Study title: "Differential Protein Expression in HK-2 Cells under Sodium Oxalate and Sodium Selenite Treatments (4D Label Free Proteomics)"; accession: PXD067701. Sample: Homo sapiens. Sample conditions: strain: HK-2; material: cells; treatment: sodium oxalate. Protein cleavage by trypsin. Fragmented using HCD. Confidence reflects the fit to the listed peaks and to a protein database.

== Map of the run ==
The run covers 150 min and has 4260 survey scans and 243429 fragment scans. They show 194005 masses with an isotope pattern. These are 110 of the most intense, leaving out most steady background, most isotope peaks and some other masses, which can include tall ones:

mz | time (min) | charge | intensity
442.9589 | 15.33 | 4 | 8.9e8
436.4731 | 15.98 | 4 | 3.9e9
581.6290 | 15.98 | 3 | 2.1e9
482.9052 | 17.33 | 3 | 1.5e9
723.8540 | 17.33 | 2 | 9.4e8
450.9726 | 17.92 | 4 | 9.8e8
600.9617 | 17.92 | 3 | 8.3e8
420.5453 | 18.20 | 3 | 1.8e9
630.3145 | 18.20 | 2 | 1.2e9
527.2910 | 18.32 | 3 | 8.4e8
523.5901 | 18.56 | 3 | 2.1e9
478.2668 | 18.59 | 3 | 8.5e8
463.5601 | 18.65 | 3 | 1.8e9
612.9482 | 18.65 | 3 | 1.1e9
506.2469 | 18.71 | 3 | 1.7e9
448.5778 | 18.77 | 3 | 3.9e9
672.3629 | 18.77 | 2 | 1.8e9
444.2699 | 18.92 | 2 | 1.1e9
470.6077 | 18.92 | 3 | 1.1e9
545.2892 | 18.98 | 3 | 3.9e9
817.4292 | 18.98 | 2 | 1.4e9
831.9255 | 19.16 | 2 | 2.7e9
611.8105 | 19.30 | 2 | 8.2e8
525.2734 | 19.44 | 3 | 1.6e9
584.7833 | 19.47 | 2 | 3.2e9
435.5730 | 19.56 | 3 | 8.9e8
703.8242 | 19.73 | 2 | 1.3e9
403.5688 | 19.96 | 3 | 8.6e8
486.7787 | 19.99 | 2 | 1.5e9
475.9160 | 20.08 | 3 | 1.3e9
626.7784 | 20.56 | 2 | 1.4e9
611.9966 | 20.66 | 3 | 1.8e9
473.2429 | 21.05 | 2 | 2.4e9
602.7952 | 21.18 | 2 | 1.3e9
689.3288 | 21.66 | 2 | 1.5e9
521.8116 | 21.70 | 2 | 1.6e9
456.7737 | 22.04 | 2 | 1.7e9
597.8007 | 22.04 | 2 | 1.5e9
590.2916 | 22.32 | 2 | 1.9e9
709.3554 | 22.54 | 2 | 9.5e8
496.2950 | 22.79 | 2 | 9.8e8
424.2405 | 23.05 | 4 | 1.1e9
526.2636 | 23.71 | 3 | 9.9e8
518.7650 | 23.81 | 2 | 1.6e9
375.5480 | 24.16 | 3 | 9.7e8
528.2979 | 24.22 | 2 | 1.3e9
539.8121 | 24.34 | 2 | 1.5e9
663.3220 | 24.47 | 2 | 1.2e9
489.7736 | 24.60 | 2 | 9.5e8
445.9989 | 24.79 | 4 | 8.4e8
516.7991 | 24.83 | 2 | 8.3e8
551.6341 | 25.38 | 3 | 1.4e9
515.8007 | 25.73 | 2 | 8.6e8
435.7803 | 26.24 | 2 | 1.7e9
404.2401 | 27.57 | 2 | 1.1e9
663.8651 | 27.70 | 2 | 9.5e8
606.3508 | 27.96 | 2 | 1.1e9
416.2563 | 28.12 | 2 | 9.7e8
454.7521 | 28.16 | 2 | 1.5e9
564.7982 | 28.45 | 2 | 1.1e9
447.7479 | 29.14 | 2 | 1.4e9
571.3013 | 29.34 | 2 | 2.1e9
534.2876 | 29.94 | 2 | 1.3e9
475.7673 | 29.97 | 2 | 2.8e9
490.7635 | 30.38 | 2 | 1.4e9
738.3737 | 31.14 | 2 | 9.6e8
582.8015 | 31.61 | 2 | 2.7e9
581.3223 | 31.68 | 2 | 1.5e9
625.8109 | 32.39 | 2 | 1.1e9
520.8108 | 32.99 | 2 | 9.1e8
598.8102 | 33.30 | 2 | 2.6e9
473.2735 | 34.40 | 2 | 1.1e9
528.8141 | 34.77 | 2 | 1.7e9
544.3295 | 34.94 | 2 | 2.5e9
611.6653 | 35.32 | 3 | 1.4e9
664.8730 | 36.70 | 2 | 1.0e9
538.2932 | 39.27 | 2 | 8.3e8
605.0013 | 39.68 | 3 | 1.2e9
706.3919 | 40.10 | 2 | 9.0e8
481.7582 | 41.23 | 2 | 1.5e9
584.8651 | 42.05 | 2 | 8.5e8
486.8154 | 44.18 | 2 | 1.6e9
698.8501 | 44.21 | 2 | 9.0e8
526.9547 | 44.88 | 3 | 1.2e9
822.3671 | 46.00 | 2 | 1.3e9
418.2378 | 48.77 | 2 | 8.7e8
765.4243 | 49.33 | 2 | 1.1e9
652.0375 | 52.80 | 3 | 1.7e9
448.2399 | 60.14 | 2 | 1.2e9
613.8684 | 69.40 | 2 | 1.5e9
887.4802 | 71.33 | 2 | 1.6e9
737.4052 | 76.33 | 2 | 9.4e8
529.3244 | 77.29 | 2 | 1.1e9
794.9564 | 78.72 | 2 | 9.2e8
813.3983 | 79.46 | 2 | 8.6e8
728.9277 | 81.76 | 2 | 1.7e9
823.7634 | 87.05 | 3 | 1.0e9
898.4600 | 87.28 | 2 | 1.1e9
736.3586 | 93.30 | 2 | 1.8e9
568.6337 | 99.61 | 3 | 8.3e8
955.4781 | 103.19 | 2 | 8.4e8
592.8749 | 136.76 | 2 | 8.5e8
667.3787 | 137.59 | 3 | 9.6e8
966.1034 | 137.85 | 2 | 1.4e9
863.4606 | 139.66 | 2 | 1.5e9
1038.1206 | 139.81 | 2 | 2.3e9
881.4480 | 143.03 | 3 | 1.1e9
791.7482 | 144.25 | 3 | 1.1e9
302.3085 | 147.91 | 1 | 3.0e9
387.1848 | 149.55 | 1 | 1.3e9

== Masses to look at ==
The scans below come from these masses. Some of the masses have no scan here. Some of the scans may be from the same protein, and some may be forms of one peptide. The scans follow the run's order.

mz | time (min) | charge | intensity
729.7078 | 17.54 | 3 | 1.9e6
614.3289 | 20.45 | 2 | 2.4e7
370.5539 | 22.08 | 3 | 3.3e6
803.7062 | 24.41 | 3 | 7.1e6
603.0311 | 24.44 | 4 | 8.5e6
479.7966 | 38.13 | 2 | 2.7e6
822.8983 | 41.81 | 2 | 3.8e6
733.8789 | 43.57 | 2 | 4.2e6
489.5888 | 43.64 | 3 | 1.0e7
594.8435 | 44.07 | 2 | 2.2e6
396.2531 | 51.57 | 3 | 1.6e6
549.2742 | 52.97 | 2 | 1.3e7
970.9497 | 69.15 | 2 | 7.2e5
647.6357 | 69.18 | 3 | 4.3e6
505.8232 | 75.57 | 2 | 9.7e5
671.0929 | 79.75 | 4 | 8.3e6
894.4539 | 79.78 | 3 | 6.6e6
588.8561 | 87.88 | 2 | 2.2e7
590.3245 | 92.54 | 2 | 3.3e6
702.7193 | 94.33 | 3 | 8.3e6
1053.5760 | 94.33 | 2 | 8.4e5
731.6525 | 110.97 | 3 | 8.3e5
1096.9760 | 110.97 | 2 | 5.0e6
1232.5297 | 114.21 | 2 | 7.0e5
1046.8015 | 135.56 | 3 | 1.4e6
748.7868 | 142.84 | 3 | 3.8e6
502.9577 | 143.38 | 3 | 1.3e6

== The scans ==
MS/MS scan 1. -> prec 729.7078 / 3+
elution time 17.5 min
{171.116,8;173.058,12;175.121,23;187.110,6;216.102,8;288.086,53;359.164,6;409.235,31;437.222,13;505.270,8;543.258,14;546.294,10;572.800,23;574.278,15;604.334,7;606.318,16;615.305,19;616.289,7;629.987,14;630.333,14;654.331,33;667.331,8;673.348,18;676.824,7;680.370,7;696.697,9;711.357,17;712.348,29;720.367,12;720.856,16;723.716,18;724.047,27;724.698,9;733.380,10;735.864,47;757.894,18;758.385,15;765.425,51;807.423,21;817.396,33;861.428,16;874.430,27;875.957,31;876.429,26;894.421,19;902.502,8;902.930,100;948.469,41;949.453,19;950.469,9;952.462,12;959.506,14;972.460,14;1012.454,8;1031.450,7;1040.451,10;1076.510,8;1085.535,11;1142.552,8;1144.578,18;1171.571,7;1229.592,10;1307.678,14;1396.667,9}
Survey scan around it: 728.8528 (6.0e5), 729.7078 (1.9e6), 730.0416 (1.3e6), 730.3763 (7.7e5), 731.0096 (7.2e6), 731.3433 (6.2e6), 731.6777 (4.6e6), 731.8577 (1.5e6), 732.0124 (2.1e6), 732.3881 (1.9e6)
Ion assignments: y(1) +R 175.121, y(4) +C[Carbamidomethyl]GL 505.270, y(5) +V 604.334, y(6) +E 733.380, y(7) +Q 861.428, y(8) +S 948.469, y(9) +H 1085.535, y(9)(2+) 543.258, y(10) +G 1142.552, y(11) +S 1229.592, y(11)(2+) 615.305, y(14)(2+) +ATL 757.894, y(15)(2+) +V 807.423, y(16)(2+) +H 875.957, y(17)(3+) +H 629.987, b(2) +VA 171.116, b(4) +EH 437.222, b(5) +H 574.278, b(6) +V 673.348, b(18)(2+) 950.469, precursor-H2O(3+) 723.716, precursor-H2O(3+)+i 724.047
Interpretation: VAEHHVATLSGHSQEVC[Carbamidomethyl]GLR
Conf.: very high, 99%
Could also be: none in contention

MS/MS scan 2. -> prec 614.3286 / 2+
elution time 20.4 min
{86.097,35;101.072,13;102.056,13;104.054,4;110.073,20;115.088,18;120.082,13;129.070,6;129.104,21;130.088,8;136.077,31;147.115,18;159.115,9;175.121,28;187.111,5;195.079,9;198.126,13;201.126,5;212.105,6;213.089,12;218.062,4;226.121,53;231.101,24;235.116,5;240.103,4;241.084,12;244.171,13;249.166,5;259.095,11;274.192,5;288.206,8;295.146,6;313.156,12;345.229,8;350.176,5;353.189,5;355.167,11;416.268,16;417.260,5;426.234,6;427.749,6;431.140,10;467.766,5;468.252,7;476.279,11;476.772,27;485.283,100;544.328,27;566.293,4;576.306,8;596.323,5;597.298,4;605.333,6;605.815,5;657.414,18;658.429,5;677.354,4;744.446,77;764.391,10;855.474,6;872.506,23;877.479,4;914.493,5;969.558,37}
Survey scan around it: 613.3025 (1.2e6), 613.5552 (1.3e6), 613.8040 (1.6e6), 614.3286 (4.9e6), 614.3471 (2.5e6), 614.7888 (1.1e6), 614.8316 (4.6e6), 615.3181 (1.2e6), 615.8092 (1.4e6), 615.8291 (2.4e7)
Ion assignments: y(1) +R 175.121, y(2) +V 274.192, y(3) +A 345.229, y(4) +A 416.268, y(5) +Q 544.328, y(6) +L 657.414, y(7) +S 744.446, y(8) +Q 872.506, y(9) +P 969.558, y(9)(2+) 485.283, b(2) +EE 259.095, y(8)-NH3 855.474, y(8)-H2O(2+) 427.749, y(9)-H2O(2+) 476.279, y(9)-NH3(2+) 476.772, b(2)-H2O 241.084, a(1) 102.056, a(2) 231.101, precursor-NH3(2+) 605.815, internal PQ-CO 198.126, internal SL 201.126, internal PQ 226.121, internal PQS-H2O 295.146, internal PQS 313.156, internal EPQ 355.167, imm. L/I 86.097, imm. Q 101.072
Interpretation: EEPQSLQAAVR
Conf.: very high, 99%
Could also be: none in contention

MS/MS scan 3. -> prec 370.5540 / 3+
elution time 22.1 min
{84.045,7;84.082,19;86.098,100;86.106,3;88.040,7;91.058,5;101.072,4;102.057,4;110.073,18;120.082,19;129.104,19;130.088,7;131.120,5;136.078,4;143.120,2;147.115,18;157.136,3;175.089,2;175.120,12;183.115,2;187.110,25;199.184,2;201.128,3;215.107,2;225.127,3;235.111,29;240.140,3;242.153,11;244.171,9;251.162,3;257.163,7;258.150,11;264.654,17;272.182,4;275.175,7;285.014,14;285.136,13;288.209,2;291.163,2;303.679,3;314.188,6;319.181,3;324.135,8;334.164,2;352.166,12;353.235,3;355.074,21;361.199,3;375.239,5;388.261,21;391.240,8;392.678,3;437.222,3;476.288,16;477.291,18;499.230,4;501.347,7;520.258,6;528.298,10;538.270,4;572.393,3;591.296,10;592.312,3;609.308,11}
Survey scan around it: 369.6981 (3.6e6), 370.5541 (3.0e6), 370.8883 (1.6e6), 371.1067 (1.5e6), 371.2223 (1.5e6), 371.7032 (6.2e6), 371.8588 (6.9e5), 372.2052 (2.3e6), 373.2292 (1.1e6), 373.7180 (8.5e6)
Ion assignments: y(1) +K 147.115, y(2) +Q 275.175, y(3) +L 388.261, y(4) +I 501.347, b(3) +GEH 324.135, b(4) +L 437.222, b(5) +T 538.270, b(6) +A 609.308, y(1)-H2O 129.104, y(1)-NH3 130.088, y(2)-H2O 257.163, y(2)-NH3 258.150, b(5)-H2O 520.258, b(6)-H2O 591.296, imm. E-H2O 84.045, imm. K-NH3 84.082, imm. L/I 86.098, imm. Q 101.072, imm. E 102.057, imm. H 110.073
Interpretation: GEHLTAILQK
Conf.: very high, 99%
Could also be: none in contention

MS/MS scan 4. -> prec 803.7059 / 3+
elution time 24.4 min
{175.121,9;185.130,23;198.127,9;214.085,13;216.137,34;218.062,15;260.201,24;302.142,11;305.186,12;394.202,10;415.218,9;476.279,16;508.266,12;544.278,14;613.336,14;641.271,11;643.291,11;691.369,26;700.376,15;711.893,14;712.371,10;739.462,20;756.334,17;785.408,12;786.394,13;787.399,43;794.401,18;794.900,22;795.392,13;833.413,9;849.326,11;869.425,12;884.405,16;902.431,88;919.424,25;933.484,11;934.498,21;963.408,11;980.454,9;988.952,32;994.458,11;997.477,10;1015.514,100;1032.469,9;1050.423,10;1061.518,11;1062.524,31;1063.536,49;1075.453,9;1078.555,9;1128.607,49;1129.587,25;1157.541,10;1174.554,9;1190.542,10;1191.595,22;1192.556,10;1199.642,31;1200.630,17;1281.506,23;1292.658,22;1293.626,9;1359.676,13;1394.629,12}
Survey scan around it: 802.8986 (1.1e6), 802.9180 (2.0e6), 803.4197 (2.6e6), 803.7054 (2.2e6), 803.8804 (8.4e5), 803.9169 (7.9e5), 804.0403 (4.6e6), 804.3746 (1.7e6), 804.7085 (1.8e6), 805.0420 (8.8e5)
Ion assignments: y(2) +LK 260.201, y(4) +SE 476.279, y(5) +H 613.336, y(6) +S 700.376, y(7) +S 787.399, y(7)(2+) 394.202, y(8) +D 902.431, y(9) +L 1015.514, y(9)(2+) 508.266, y(10) +L 1128.607, y(11) +A 1199.642, y(12) +C[Carbamidomethyl] 1359.676, y(17)(2+) 988.952, b(2) +GC[Carbamidomethyl] 218.062, b(8) 963.408, b(9) +S 1050.423, b(11) +C[Carbamidomethyl]A 1281.506, b(19)(2+) 1075.453, y(8)-H2O 884.405, y(17)-NH3(2+) 980.454, internal AL 185.130, internal SK-H2O 198.127, internal SK 216.137
Interpretation: GC[Carbamidomethyl]SKPLC[Carbamidomethyl]C[Carbamidomethyl]SC[Carbamidomethyl]ALLDSSHSELK
Conf.: very high, 99%
Could also be: none in contention

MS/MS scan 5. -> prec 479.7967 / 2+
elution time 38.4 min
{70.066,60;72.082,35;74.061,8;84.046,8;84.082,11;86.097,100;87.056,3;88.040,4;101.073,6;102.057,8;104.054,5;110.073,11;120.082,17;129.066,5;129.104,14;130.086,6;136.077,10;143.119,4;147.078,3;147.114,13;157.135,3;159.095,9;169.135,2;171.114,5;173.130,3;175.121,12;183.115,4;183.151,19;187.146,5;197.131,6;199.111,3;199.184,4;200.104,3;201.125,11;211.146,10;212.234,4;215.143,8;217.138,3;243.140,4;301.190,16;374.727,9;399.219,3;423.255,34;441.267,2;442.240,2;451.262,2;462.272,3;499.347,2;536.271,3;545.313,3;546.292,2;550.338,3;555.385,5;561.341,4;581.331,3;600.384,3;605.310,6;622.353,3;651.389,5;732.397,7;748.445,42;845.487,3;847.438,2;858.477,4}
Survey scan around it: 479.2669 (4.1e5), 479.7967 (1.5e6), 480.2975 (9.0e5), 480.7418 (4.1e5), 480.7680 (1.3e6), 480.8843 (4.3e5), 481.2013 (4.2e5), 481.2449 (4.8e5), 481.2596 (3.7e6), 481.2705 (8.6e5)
Ion assignments: y(1) +R 175.121, y(3) +YL 451.262, y(4) +V 550.338, y(5) +T 651.389, y(6) +P 748.445, y(6)(2+) 374.727, y(7) +P 845.487, y(7)(2+) 423.255, b(2) +LP 211.146, a(2) 183.151, internal PT-CO 171.114, internal TV-CO 173.130, internal TV-H2O 183.115, internal PT 199.111, internal TV 201.125, imm. P 70.066, imm. V 72.082, imm. T 74.061, imm. L/I 86.097, imm. Y 136.077
Interpretation: LPPTVYLR
Conf.: very high, 98%
Could also be: none in contention

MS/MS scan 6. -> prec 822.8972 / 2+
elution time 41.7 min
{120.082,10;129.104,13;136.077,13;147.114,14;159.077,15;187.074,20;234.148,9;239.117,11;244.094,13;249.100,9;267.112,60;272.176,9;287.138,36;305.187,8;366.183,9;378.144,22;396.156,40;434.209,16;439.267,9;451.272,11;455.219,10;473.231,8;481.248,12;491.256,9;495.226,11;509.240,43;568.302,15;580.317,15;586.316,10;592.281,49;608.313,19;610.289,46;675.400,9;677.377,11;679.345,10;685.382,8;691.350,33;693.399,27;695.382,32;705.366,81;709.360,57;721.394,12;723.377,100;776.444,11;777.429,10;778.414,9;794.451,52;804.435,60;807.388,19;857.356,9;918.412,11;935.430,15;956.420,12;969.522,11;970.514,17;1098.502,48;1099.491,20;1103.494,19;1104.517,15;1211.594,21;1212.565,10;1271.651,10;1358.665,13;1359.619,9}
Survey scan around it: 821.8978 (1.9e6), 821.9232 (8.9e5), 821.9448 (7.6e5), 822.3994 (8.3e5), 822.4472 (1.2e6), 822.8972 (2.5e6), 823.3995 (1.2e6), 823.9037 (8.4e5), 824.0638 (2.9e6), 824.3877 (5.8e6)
Ion assignments: y(1) +K 147.114, y(2) +S 234.148, y(3) +A 305.187, y(4) +W 491.256, y(7) +DSN 807.388, y(8) +Q 935.430, y(9) +Y 1098.502, y(10) +L 1211.594, y(11) +F 1358.665, b(2) +TG 159.077, b(3) +Q 287.138, b(4) +F 434.209, y(1)-H2O 129.104, y(8)-NH3 918.412, imm. F 120.082, imm. Y 136.077
Interpretation: TGQFLYQDSNWASK
Conf.: very high, 99%
Could also be: none in contention

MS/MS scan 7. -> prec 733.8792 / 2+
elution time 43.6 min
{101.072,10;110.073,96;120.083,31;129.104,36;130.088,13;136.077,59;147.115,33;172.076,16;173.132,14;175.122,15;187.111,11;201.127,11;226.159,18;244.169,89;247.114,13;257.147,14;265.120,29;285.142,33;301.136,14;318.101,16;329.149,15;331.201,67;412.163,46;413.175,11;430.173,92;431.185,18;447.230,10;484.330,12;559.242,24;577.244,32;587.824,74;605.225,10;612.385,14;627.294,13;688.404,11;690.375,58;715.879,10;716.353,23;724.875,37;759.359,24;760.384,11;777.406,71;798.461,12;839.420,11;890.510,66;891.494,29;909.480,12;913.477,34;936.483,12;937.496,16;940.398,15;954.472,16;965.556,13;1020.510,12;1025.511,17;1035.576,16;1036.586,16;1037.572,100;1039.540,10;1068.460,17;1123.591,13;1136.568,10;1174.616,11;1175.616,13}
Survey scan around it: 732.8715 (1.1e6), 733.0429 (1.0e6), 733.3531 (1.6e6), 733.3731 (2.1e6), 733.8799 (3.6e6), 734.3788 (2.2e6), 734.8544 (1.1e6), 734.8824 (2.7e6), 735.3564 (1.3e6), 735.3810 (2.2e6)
Ion assignments: y(1) +K 147.115, y(2) +P 244.169, y(3) +S 331.201, y(6) +PYV 690.375, y(7) +S 777.406, y(8) +L 890.510, y(9) +F 1037.572, y(10) +H 1174.616, y(10)(2+) 587.824, b(3) +EYH 430.173, b(4) +F 577.244, b(9) 1136.568, y(1)-H2O 129.104, y(1)-NH3 130.088, y(7)-NH3 760.384, b(3)-H2O 412.163, b(4)-H2O 559.242, b(6)-H2O 759.359, a(2) 265.120, precursor-H2O(2+) 724.875, internal VS 187.111, internal LS 201.127, internal SPYV 447.230, imm. H 110.073, imm. F 120.083, imm. Y 136.077, y(10)+i 1175.616
Interpretation: EYHFLSPYVSPK
Conf.: very high, 99%
Could also be: none in contention

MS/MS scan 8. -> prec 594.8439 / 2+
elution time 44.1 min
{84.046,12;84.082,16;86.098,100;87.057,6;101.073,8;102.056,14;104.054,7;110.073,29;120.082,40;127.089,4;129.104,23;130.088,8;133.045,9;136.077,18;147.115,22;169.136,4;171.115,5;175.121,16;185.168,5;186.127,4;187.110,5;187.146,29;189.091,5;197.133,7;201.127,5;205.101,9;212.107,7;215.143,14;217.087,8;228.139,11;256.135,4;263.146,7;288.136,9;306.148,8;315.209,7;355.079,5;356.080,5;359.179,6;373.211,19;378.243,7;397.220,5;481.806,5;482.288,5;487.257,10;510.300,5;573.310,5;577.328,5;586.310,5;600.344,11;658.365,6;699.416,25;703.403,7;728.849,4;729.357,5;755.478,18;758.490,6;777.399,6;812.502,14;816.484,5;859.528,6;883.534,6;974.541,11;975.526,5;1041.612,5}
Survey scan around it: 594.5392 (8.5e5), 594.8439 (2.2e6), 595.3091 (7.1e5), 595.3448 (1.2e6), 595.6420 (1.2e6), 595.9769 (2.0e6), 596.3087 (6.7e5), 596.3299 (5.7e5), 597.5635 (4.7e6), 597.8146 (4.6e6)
Ion assignments: y(1) +K 147.115, y(3) +PE 373.211, y(4) +N 487.257, y(5) +I 600.344, y(6) +V 699.416, y(7) +I 812.502, y(8) +A 883.534, y(10) +GT 1041.612, b(2) +FG 205.101, b(3) +T 306.148, b(8) 816.484, y(1)-H2O 129.104, y(1)-NH3 130.088, b(3)-H2O 288.136, b(4)-H2O 359.179, internal NP 212.107, internal IN 228.139, imm. E-H2O 84.046, imm. K-NH3 84.082, imm. L/I 86.098, imm. N 87.057, imm. E 102.056, imm. F 120.082
Interpretation: FGTAIVINPEK
Conf.: very high, 99%
Could also be: none in contention

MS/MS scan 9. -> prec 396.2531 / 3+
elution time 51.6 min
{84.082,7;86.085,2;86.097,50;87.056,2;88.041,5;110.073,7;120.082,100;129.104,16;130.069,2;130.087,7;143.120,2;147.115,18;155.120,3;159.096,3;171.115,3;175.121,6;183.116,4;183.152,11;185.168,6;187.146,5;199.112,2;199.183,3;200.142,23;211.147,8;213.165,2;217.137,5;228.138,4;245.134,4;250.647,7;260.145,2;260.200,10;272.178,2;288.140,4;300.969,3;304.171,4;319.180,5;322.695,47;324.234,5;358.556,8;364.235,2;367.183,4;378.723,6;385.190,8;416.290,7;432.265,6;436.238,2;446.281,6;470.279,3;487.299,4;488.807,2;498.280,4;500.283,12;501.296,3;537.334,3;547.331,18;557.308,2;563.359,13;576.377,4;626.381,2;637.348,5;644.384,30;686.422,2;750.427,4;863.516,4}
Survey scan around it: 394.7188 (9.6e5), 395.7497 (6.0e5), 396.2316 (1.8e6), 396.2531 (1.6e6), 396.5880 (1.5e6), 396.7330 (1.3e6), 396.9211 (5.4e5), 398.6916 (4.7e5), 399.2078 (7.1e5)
Ion assignments: y(1) +R 175.121, y(4) +PID 500.283, y(4)(2+) 250.647, y(5) +H 637.348, y(5)(2+) 319.180, y(6) +I 750.427, y(7) +I 863.516, y(7)(2+) 432.265, y(8)(2+) +I 488.807, y(9)(2+) +P 537.334, y(9)(3+) 358.556, b(2) +IP 211.147, b(3) +I 324.234, a(2) 183.152, internal IIH 364.235, imm. L/I 86.097, imm. D 88.041, imm. H 110.073
Interpretation: IPIIIHPIDR
Conf.: high, 90%
Could also be: none in contention

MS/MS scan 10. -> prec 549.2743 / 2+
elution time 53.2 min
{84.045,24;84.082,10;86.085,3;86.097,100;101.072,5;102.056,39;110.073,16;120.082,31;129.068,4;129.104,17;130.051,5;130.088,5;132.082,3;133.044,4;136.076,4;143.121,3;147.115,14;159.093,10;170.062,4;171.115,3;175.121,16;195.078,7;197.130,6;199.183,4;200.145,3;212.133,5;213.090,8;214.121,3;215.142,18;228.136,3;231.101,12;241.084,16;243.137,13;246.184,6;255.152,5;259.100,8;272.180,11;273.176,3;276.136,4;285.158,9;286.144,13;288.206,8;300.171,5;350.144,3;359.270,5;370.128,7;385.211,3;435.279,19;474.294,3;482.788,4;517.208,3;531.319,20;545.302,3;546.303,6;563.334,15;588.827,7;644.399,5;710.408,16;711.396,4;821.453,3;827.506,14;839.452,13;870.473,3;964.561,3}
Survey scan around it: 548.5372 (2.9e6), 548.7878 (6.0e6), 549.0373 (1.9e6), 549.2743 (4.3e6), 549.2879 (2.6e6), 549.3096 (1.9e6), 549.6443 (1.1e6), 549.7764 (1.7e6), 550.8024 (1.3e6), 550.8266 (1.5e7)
Ion assignments: y(1) +R 175.121, y(2) +L 288.206, y(3) +F 435.279, y(4) +Q 563.334, y(5) +F 710.408, y(6) +E 839.452, b(2)-H2O 241.084, b(3)-H2O 370.128, a(1) 102.056, a(2) 231.101, internal FQ 276.136, imm. E-H2O 84.045, imm. L/I 86.097, imm. Q 101.072, imm. F 120.082
Interpretation: EEEFQFLR
Conf.: very high, 99%
Could also be: none in contention

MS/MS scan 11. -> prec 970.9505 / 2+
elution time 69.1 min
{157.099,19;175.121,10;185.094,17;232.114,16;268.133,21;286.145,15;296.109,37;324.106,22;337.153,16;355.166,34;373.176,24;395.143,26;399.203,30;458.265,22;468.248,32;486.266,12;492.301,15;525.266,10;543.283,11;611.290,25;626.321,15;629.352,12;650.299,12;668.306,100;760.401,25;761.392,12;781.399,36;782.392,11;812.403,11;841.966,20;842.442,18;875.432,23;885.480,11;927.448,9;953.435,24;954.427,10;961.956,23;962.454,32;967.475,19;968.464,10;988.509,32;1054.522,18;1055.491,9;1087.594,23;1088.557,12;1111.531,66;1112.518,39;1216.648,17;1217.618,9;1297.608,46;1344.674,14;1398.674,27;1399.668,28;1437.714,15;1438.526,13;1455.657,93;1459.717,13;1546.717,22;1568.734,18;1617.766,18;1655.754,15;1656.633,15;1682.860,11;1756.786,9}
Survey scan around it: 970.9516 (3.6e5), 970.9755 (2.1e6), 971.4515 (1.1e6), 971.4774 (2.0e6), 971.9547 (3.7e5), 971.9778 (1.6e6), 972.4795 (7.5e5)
Ion assignments: y(1) +R 175.121, y(4) +GFL 492.301, y(5) +H 629.352, y(6) +M 760.401, y(7) +D 875.432, y(8) +L 988.509, y(9) +V 1087.594, y(10) +E 1216.648, y(11) +Q 1344.674, y(12) +D 1459.717, y(13) +S 1546.717, y(14) +A 1617.766, b(2) +C[Carbamidomethyl]Y 324.106, b(3) +A 395.143, a(2) 296.109, precursor-H2O(2+) 961.956, precursor-H2O(2+)+i 962.454
Interpretation: C[Carbamidomethyl]YASDQEVLDMHGFLR
Conf.: very high, 99%
Could also be: none in contention

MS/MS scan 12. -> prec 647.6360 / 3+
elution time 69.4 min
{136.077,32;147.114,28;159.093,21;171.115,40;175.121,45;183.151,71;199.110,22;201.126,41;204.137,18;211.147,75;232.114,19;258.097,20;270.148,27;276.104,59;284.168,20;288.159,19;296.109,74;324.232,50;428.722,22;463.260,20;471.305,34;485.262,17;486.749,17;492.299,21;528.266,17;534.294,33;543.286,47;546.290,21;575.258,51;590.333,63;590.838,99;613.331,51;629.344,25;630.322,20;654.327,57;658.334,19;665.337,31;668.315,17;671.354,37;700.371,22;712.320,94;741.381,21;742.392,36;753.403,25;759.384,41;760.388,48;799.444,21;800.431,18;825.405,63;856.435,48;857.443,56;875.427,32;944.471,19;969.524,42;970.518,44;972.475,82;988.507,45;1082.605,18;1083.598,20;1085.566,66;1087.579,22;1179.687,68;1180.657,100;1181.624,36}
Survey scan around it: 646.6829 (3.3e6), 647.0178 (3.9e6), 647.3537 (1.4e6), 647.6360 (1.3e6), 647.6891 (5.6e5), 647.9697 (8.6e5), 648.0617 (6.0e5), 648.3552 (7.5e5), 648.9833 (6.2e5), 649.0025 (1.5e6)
The same neutral mass as scan 11, at another charge and at about the same time. Shared peaks include that scan's y(1), y(4), y(5), y(6), y(7), y(8) and y(9).
Ion assignments: y(1) +R 175.121, y(4) +GFL 492.299, y(5) +H 629.344, y(6) +M 760.388, y(7) +D 875.427, y(8) +L 988.507, y(9) +V 1087.579, y(8)-H2O 970.518, a(2) 296.109, imm. Y 136.077
Interpretation: C[Carbamidomethyl]YASDQEVLDMHGFLR
Conf.: high, 90%
Could also be: none in contention
Likely co-fragmented peptide: TPC[Carbamidomethyl]SSLLPLLNAHAATSGK (3+, m/z 646.68): y(1) 147.114, b(2) 199.110, y(2) 204.137, y(6) 534.294, y(7) 671.354, y(8) 742.392, b(8) 856.435, y(10) 969.524, b(10) 1082.605

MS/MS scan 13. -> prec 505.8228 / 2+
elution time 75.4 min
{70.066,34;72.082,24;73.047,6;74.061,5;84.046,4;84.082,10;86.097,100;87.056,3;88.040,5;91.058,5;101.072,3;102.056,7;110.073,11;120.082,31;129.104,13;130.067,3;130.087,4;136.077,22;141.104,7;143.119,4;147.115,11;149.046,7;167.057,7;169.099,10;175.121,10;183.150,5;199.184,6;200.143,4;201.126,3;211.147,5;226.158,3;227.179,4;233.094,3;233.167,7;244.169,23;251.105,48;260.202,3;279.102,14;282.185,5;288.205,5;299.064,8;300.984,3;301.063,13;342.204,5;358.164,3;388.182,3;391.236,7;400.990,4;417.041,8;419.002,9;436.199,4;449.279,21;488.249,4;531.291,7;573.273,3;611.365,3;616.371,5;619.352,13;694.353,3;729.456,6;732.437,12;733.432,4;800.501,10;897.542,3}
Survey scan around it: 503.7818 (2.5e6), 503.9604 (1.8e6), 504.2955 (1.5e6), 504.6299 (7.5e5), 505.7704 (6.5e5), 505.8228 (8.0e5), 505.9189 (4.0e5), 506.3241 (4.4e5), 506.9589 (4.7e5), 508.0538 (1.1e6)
Ion assignments: y(1) +K 147.115, y(2) +L 260.202, y(5) +LEN 616.371, y(6) +L 729.456, y(7) +A 800.501, y(8) +P 897.542, y(8)(2+) 449.279, b(2) +LP 211.147, b(3) +A 282.185, y(1)-H2O 129.104, y(1)-NH3 130.087, b(7)-H2O 733.432, a(2) 183.150, imm. P 70.066, imm. E-H2O 84.046, imm. K-NH3 84.082, imm. L/I 86.097, imm. N 87.056, imm. E 102.056
Interpretation: LPALLENLK
Conf.: high, 85%
Could also be: none in contention

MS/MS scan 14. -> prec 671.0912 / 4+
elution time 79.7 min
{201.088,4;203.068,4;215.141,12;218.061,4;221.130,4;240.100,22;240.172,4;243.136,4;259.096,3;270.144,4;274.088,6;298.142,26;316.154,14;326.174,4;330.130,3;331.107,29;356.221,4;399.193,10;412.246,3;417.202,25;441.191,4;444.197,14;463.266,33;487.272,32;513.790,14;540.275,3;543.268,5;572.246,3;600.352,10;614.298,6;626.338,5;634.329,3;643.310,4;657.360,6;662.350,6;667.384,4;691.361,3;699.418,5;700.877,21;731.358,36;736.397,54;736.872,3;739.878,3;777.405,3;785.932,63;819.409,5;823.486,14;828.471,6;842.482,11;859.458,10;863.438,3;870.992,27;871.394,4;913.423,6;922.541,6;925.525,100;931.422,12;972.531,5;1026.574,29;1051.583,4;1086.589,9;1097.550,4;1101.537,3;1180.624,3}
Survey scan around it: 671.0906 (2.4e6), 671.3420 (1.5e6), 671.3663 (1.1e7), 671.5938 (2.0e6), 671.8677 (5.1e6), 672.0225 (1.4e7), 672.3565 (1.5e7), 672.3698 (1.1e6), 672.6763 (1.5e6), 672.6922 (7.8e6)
Ion assignments: y(5) 667.384, y(7) +GV 823.486, y(7)(2+) 412.246, y(8) +V 922.541, y(9) +E 1051.583, y(10) +E 1180.624, y(11)(2+) +A 626.338, y(15)(2+) 819.409, b(5) 614.298, b(8) +TSE 931.422, b(10) +IG 1101.537, b(8)-H2O 913.423, b(16)-H2O(2+) 871.394, a(2) 221.130
Interpretation: TFEHVTSEIGAEEAEEVGVEHLLR
Conf.: high, 90%
Could also be: none in contention

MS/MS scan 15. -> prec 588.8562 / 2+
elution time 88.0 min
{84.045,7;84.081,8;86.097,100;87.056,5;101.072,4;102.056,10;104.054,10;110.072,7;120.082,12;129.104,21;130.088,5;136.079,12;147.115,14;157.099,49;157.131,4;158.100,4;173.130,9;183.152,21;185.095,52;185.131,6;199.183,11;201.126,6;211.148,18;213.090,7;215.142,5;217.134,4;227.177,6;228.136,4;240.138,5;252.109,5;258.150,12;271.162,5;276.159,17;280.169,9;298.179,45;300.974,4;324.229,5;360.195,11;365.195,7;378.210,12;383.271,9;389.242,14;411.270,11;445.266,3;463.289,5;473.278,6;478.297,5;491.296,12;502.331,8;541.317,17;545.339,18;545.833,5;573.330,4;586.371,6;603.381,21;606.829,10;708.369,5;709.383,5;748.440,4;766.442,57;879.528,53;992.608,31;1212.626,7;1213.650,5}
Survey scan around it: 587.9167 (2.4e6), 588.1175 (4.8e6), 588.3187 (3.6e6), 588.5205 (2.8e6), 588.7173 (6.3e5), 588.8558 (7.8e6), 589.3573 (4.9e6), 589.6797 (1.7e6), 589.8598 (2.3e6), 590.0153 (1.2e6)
Ion assignments: y(1) +K 147.115, y(2) +E 276.159, y(3) +I 389.242, y(4) +L 502.331, y(5) +T 603.381, y(6) +Y 766.442, y(7) +L 879.528, y(8) +L 992.608, y(9)(2+) +P 545.339, b(2) +SP 185.095, b(3) +L 298.179, b(4) +L 411.270, y(1)-H2O 129.104, y(1)-NH3 130.088, y(2)-H2O 258.150, y(6)-H2O 748.440, b(3)-H2O 280.169, a(2) 157.099, a(4) 383.271, internal PL-CO 183.152, internal LL-CO 199.183, internal PL 211.148, internal TL 215.142, internal LL 227.177, internal LYT-H2O 360.195, internal LYT 378.210, internal LLYT 491.296, imm. E-H2O 84.045, imm. K-NH3 84.081, imm. L/I 86.097, imm. E 102.056, imm. Y 136.079, a(2)+i 158.100
Interpretation: SPLLYTLIEK
Conf.: very high, 99%
Could also be: none in contention

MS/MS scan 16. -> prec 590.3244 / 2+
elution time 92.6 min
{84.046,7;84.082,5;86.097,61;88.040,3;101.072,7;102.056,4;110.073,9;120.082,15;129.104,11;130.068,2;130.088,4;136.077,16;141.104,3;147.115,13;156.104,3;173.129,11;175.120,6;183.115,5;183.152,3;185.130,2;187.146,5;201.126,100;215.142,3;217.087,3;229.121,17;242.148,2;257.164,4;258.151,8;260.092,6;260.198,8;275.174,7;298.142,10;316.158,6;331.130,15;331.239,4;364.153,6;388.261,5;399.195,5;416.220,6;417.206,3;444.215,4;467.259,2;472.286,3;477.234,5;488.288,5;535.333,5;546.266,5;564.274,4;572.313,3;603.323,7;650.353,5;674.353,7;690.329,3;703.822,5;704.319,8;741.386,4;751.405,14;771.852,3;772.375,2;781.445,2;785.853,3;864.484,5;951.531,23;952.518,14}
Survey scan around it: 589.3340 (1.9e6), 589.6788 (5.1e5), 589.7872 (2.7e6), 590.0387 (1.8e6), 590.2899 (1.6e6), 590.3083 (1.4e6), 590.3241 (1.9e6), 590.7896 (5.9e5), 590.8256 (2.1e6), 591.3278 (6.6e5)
Ion assignments: y(1) +K 147.115, y(2) +Q 275.174, y(3) +I 388.261, y(4) +F 535.333, y(5) +D 650.353, y(6) +T 751.405, y(7) +L 864.484, y(8) +S 951.531, b(2) +DI 229.121, b(3) +S 316.158, y(1)-H2O 129.104, y(1)-NH3 130.088, y(2)-H2O 257.164, y(2)-NH3 258.151, y(8)-H2O(2+) 467.259, b(3)-H2O 298.142, a(1) 88.040, a(2) 201.126, internal LT-CO 187.146, internal LT 215.142, internal TD 217.087, internal TDF 364.153, internal SLTD 417.206, imm. Q-NH3 84.046, imm. K-NH3 84.082, imm. L/I 86.097, imm. Q 101.072, imm. F 120.082
Interpretation: DISLTDFIQK
Conf.: very high, 99%
Could also be: none in contention

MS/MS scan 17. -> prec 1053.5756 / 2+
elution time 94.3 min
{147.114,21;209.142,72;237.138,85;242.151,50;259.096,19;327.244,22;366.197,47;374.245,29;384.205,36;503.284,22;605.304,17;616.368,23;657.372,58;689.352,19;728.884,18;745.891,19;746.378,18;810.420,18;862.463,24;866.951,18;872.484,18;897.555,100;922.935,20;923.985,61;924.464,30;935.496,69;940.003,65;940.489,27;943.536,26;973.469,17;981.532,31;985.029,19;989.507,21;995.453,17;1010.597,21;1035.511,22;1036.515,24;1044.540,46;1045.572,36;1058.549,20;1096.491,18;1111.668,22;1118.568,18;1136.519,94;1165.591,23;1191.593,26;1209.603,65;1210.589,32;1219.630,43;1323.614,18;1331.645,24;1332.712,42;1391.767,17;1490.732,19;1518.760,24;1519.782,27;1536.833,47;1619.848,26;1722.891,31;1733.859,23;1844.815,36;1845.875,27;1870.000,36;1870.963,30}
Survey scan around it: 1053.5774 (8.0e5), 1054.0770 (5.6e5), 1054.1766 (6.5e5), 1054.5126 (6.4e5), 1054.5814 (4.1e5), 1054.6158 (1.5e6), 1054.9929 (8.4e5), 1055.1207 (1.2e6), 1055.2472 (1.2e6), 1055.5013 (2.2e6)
Compared with scan 13, the neutral mass is about 1095.51 Da heavier. Recurring here: scan 13's y(1), y(5) and y(8).
Ion assignments: y(1) +K 147.114, y(3) +NL 374.245, y(4) +E 503.284, y(5) +L 616.368, y(8) +PAL 897.555, y(10) +TL 1111.668, y(15) 1536.833, y(16) +W 1722.891, y(17) +F 1870.000, y(17)(2+) 935.496, y(18)(2+) +V 985.029, b(2) +HV 237.138, b(3) +F 384.205, b(9) 995.453, b(10) +T 1096.491, b(11) +L 1209.603, b(11)(2+) 605.304, b(13)(2+) +PA 689.352, b(14) +L 1490.732, b(14)(2+) 745.891, b(16)(2+) +LE 866.951, b(17)(2+) +N 923.985, y(15)-NH3 1519.782, b(3)-H2O 366.197, b(11)-H2O 1191.593, a(2) 209.142, precursor-H2O(2+) 1044.540
Interpretation: HVFWGSGSHTLPALLENLK
Conf.: very high, 99%
Could also be: none in contention

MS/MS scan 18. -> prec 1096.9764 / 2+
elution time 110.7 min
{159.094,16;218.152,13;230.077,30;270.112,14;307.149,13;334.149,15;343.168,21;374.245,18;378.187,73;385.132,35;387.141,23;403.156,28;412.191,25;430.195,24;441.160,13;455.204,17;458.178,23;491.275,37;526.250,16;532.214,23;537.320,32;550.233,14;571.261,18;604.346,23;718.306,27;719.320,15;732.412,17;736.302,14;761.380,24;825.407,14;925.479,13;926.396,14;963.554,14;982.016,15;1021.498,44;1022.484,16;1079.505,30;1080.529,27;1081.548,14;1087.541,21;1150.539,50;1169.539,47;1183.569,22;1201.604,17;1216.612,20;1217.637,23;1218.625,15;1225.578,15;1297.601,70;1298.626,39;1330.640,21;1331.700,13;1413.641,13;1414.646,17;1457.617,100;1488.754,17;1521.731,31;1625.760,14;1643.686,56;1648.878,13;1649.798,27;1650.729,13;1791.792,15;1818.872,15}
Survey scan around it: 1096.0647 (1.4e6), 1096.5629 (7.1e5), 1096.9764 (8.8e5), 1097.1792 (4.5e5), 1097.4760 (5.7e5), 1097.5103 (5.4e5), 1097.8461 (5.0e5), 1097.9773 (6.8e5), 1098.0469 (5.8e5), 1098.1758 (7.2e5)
Ion assignments: y(2) +AK 218.152, y(3) +C[Carbamidomethyl] 378.187, y(4) +L 491.275, y(5) +L 604.346, y(6) +Q 732.412, y(8) +C[Carbamidomethyl]E 1021.498, y(9) +E 1150.539, y(10) +F 1297.601, y(11) +C[Carbamidomethyl] 1457.617, y(12) +W 1643.686, b(4) 403.156, b(6) +FW 736.302, b(3)-H2O 270.112, b(4)-H2O 385.132, b(5)-H2O 532.214, imm. W 159.094
Interpretation: ESADFWC[Carbamidomethyl]FEC[Carbamidomethyl]EQLLC[Carbamidomethyl]AK
Conf.: very high, 99%
Could also be: none in contention

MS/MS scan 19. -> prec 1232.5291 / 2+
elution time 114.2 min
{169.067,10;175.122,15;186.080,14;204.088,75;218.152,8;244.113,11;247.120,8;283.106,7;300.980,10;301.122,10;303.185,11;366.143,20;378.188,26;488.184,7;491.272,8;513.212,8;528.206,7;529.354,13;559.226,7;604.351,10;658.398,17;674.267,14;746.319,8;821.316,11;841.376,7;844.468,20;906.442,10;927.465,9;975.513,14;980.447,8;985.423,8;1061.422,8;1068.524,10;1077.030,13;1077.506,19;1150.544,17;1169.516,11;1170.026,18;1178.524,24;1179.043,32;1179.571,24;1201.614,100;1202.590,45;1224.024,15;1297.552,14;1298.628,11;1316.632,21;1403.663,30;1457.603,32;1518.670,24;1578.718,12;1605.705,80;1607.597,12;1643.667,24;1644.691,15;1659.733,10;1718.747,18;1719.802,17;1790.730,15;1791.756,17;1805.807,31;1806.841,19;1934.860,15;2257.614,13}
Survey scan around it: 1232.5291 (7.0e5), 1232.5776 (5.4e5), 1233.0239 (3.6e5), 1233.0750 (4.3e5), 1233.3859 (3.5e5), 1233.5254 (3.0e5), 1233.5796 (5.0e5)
Ion assignments: y(2) +AK 218.152, y(3) +C[Carbamidomethyl] 378.188, y(4) +L 491.272, y(5) +L 604.351, y(9) 1150.544, y(11) +C[Carbamidomethyl]F 1457.603, b(4) 488.184, b(5) +A 559.226, b(7) +DF 821.316, a(2) 244.113, precursor-NH3(2+) 1224.024
Interpretation: C[Pyro-carbamidomethyl]KESADFWC[Carbamidomethyl]FEC[Carbamidomethyl]EQLLC[Carbamidomethyl]AK
Conf.: very low, 35%
Could also be: none in contention

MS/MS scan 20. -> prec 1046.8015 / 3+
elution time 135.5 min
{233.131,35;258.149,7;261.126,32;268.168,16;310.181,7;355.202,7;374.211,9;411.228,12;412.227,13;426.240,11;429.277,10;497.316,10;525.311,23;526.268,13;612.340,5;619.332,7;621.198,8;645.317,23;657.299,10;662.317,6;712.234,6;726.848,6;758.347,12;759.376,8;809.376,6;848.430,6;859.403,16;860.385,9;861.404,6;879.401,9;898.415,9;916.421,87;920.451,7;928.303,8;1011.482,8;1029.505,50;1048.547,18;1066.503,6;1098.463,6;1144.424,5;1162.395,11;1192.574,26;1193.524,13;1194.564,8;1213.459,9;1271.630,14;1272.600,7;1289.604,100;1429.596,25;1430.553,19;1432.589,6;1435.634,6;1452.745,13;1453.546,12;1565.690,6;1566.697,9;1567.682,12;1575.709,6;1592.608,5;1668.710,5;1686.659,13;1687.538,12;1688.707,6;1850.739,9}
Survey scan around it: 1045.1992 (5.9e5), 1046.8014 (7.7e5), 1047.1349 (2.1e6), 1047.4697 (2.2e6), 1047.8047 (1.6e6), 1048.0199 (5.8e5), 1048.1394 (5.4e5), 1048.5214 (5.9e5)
Ion assignments: y(2) +YK 310.181, y(3) +T 411.228, y(5) +MD 657.299, y(6) +T 758.347, y(7) +T 859.403, y(8) +G 916.421, y(9) +L 1029.505, y(10) +Y 1192.574, y(11) +P 1289.604, y(11)(2+) 645.317, y(12)(2+) +Y 726.848, b(3) +SGI 258.149, b(4) +P 355.202, b(5) +A 426.240, b(6) +V 525.311, b(7) +S 612.340, b(10) +FC[Carbamidomethyl]F 1066.503, y(8)-H2O 898.415, y(9)-H2O 1011.482, y(11)-H2O 1271.630, y(11)-NH3 1272.600, y(24)-NH3(2+) 1432.589, b(15)-H2O 1668.710, a(6) 497.316, internal YP-CO 233.131, internal YP 261.126, internal GIP 268.168, internal PYL 374.211
Interpretation: SGIPAVSFC[Carbamidomethyl]FC[Carbamidomethyl]EDTDYPYLGTTMDTYK
Conf.: very high, 99%
Could also be: none in contention

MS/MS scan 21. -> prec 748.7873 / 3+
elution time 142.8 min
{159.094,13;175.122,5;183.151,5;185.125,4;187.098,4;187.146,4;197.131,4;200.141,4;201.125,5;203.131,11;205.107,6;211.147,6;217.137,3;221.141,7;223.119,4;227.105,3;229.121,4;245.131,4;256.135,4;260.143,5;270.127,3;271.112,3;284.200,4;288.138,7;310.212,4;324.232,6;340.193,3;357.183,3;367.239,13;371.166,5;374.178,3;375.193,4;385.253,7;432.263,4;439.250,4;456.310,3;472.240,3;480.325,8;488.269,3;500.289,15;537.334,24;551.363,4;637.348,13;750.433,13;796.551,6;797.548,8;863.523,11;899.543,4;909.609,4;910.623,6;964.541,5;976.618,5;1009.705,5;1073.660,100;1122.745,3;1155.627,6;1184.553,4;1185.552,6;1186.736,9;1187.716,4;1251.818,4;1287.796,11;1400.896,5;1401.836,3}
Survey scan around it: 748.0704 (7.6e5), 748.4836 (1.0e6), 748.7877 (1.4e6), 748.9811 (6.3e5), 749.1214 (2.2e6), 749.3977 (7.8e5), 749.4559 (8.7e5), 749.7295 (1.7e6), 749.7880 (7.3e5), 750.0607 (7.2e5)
Compared with scan 9, this peptide measures about 1057.60 Da heavier. Recurring here: scan 9's y(1), y(4), y(5), y(6), y(7), y(7)(2+) and y(9)(2+).
Ion assignments: y(1) +R 175.122, y(4) +PID 500.289, y(5) +H 637.348, y(6) +I 750.433, y(7) +I 863.523, y(7)(2+) 432.263, y(8) +I 976.618, y(9) +P 1073.660, y(9)(2+) 537.334, y(10) +I 1186.736, y(11) +T 1287.796, y(12) +L 1400.896, b(2) +WT 288.138, b(2)-H2O 270.127, a(2) 260.143, internal IP-CO 183.151, internal ID-CO 201.125, internal IP 211.147, internal ID 229.121, internal LGL 284.200, internal IPI 324.232, internal TTTA 375.193, imm. W 159.094
Interpretation: WTTTALGLLTIPIIIHPIDR
Conf.: high, 90%
Could also be: none in contention

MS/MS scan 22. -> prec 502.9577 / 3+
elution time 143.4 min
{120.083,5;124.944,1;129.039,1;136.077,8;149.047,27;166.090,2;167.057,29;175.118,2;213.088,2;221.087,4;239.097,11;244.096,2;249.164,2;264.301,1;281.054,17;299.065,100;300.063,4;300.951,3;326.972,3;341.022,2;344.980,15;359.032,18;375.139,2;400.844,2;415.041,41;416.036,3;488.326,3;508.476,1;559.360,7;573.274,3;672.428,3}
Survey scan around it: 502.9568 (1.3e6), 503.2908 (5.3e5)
Ion assignments: y(1) +R 175.118, y(4) +SLI 488.326, y(5) +A 559.360, y(6) +L 672.428, b(2) +DQ 244.096, b(3) +M 375.139, b(5) +VV 573.274, imm. Y 136.077
Interpretation: DQMVVVYLASLIR
Conf.: high, 85%
Could also be: none in contention

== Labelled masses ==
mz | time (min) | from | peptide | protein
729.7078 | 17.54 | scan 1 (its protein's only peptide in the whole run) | VAEHHVATLSGHSQEVC[Carbamidomethyl]GLR | CDC20 (rests on one peptide)
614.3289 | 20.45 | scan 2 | EEPQSLQAAVR | PML
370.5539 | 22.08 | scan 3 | GEHLTAILQK | CUL4A (or a close relative)
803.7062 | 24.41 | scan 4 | GC[Carbamidomethyl]SKPLC[Carbamidomethyl]C[Carbamidomethyl]SC[Carbamidomethyl]ALLDSSHSELK | PML
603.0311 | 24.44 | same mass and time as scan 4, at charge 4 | GC[Carbamidomethyl]SKPLC[Carbamidomethyl]C[Carbamidomethyl]SC[Carbamidomethyl]ALLDSSHSELK | PML
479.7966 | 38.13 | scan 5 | LPPTVYLR | CARS2
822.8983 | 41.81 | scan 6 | TGQFLYQDSNWASK | TFRC
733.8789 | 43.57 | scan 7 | EYHFLSPYVSPK | TFRC
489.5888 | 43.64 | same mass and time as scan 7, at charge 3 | EYHFLSPYVSPK | TFRC
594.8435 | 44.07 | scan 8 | FGTAIVINPEK | CUL4A
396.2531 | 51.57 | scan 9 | IPIIIHPIDR | MTFP1
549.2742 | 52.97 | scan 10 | EEEFQFLR | PML
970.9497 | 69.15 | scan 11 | C[Carbamidomethyl]YASDQEVLDMHGFLR | PML
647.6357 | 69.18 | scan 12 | C[Carbamidomethyl]YASDQEVLDMHGFLR | PML
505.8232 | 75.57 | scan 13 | LPALLENLK | TFRC
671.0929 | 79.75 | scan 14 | TFEHVTSEIGAEEAEEVGVEHLLR | PSMD7
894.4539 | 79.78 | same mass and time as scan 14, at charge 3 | TFEHVTSEIGAEEAEEVGVEHLLR | PSMD7
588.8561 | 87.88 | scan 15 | SPLLYTLIEK | TFRC
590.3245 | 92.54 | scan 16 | DISLTDFIQK | KARS1
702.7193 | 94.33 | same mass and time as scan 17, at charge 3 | HVFWGSGSHTLPALLENLK | TFRC
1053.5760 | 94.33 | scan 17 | HVFWGSGSHTLPALLENLK | TFRC
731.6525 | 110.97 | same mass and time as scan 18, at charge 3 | ESADFWC[Carbamidomethyl]FEC[Carbamidomethyl]EQLLC[Carbamidomethyl]AK | PML
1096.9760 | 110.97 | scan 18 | ESADFWC[Carbamidomethyl]FEC[Carbamidomethyl]EQLLC[Carbamidomethyl]AK | PML
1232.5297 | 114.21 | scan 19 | C[Pyro-carbamidomethyl]KESADFWC[Carbamidomethyl]FEC[Carbamidomethyl]EQLLC[Carbamidomethyl]AK (only a guess) | PML, if the peptide is right
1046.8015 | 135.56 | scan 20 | SGIPAVSFC[Carbamidomethyl]FC[Carbamidomethyl]EDTDYPYLGTTMDTYK | TFRC
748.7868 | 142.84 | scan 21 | WTTTALGLLTIPIIIHPIDR | MTFP1
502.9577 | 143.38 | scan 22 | DQMVVVYLASLIR | PSMD7

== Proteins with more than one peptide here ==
- Scans 2, 4, 10, 11, 12 and 18: 5 peptides of Protein PML (PML, P29590). These scans cover residues 49-56, 134-150, 206-226, 338-353 and 362-372 of its 882 residues. Scan 19 may belong here too.
- Scans 3 and 8: 2 peptides of Cullin-4A (CUL4A, Q13619). These scans cover residues 296-305 and 347-357 of its 759 residues. 1 of the peptides could also come from a close relative.
- Scans 6, 7, 13, 15, 17 and 20: 6 peptides of Transferrin receptor protein 1 (TFRC, P02786). These scans cover residues 499-508, 518-531, 548-574, 682-693 and 699-717 of its 760 residues.
- Scans 9 and 21: 2 peptides of Mitochondrial fission process protein 1 (MTFP1, Q9UDX5). These scans cover residues 124-143 of its 166 residues.
- Scans 14 and 22: 2 peptides of 26S proteasome non-ATPase regulatory subunit 7 (PSMD7, P51665). These scans cover residues 154-177 and 255-267 of its 324 residues.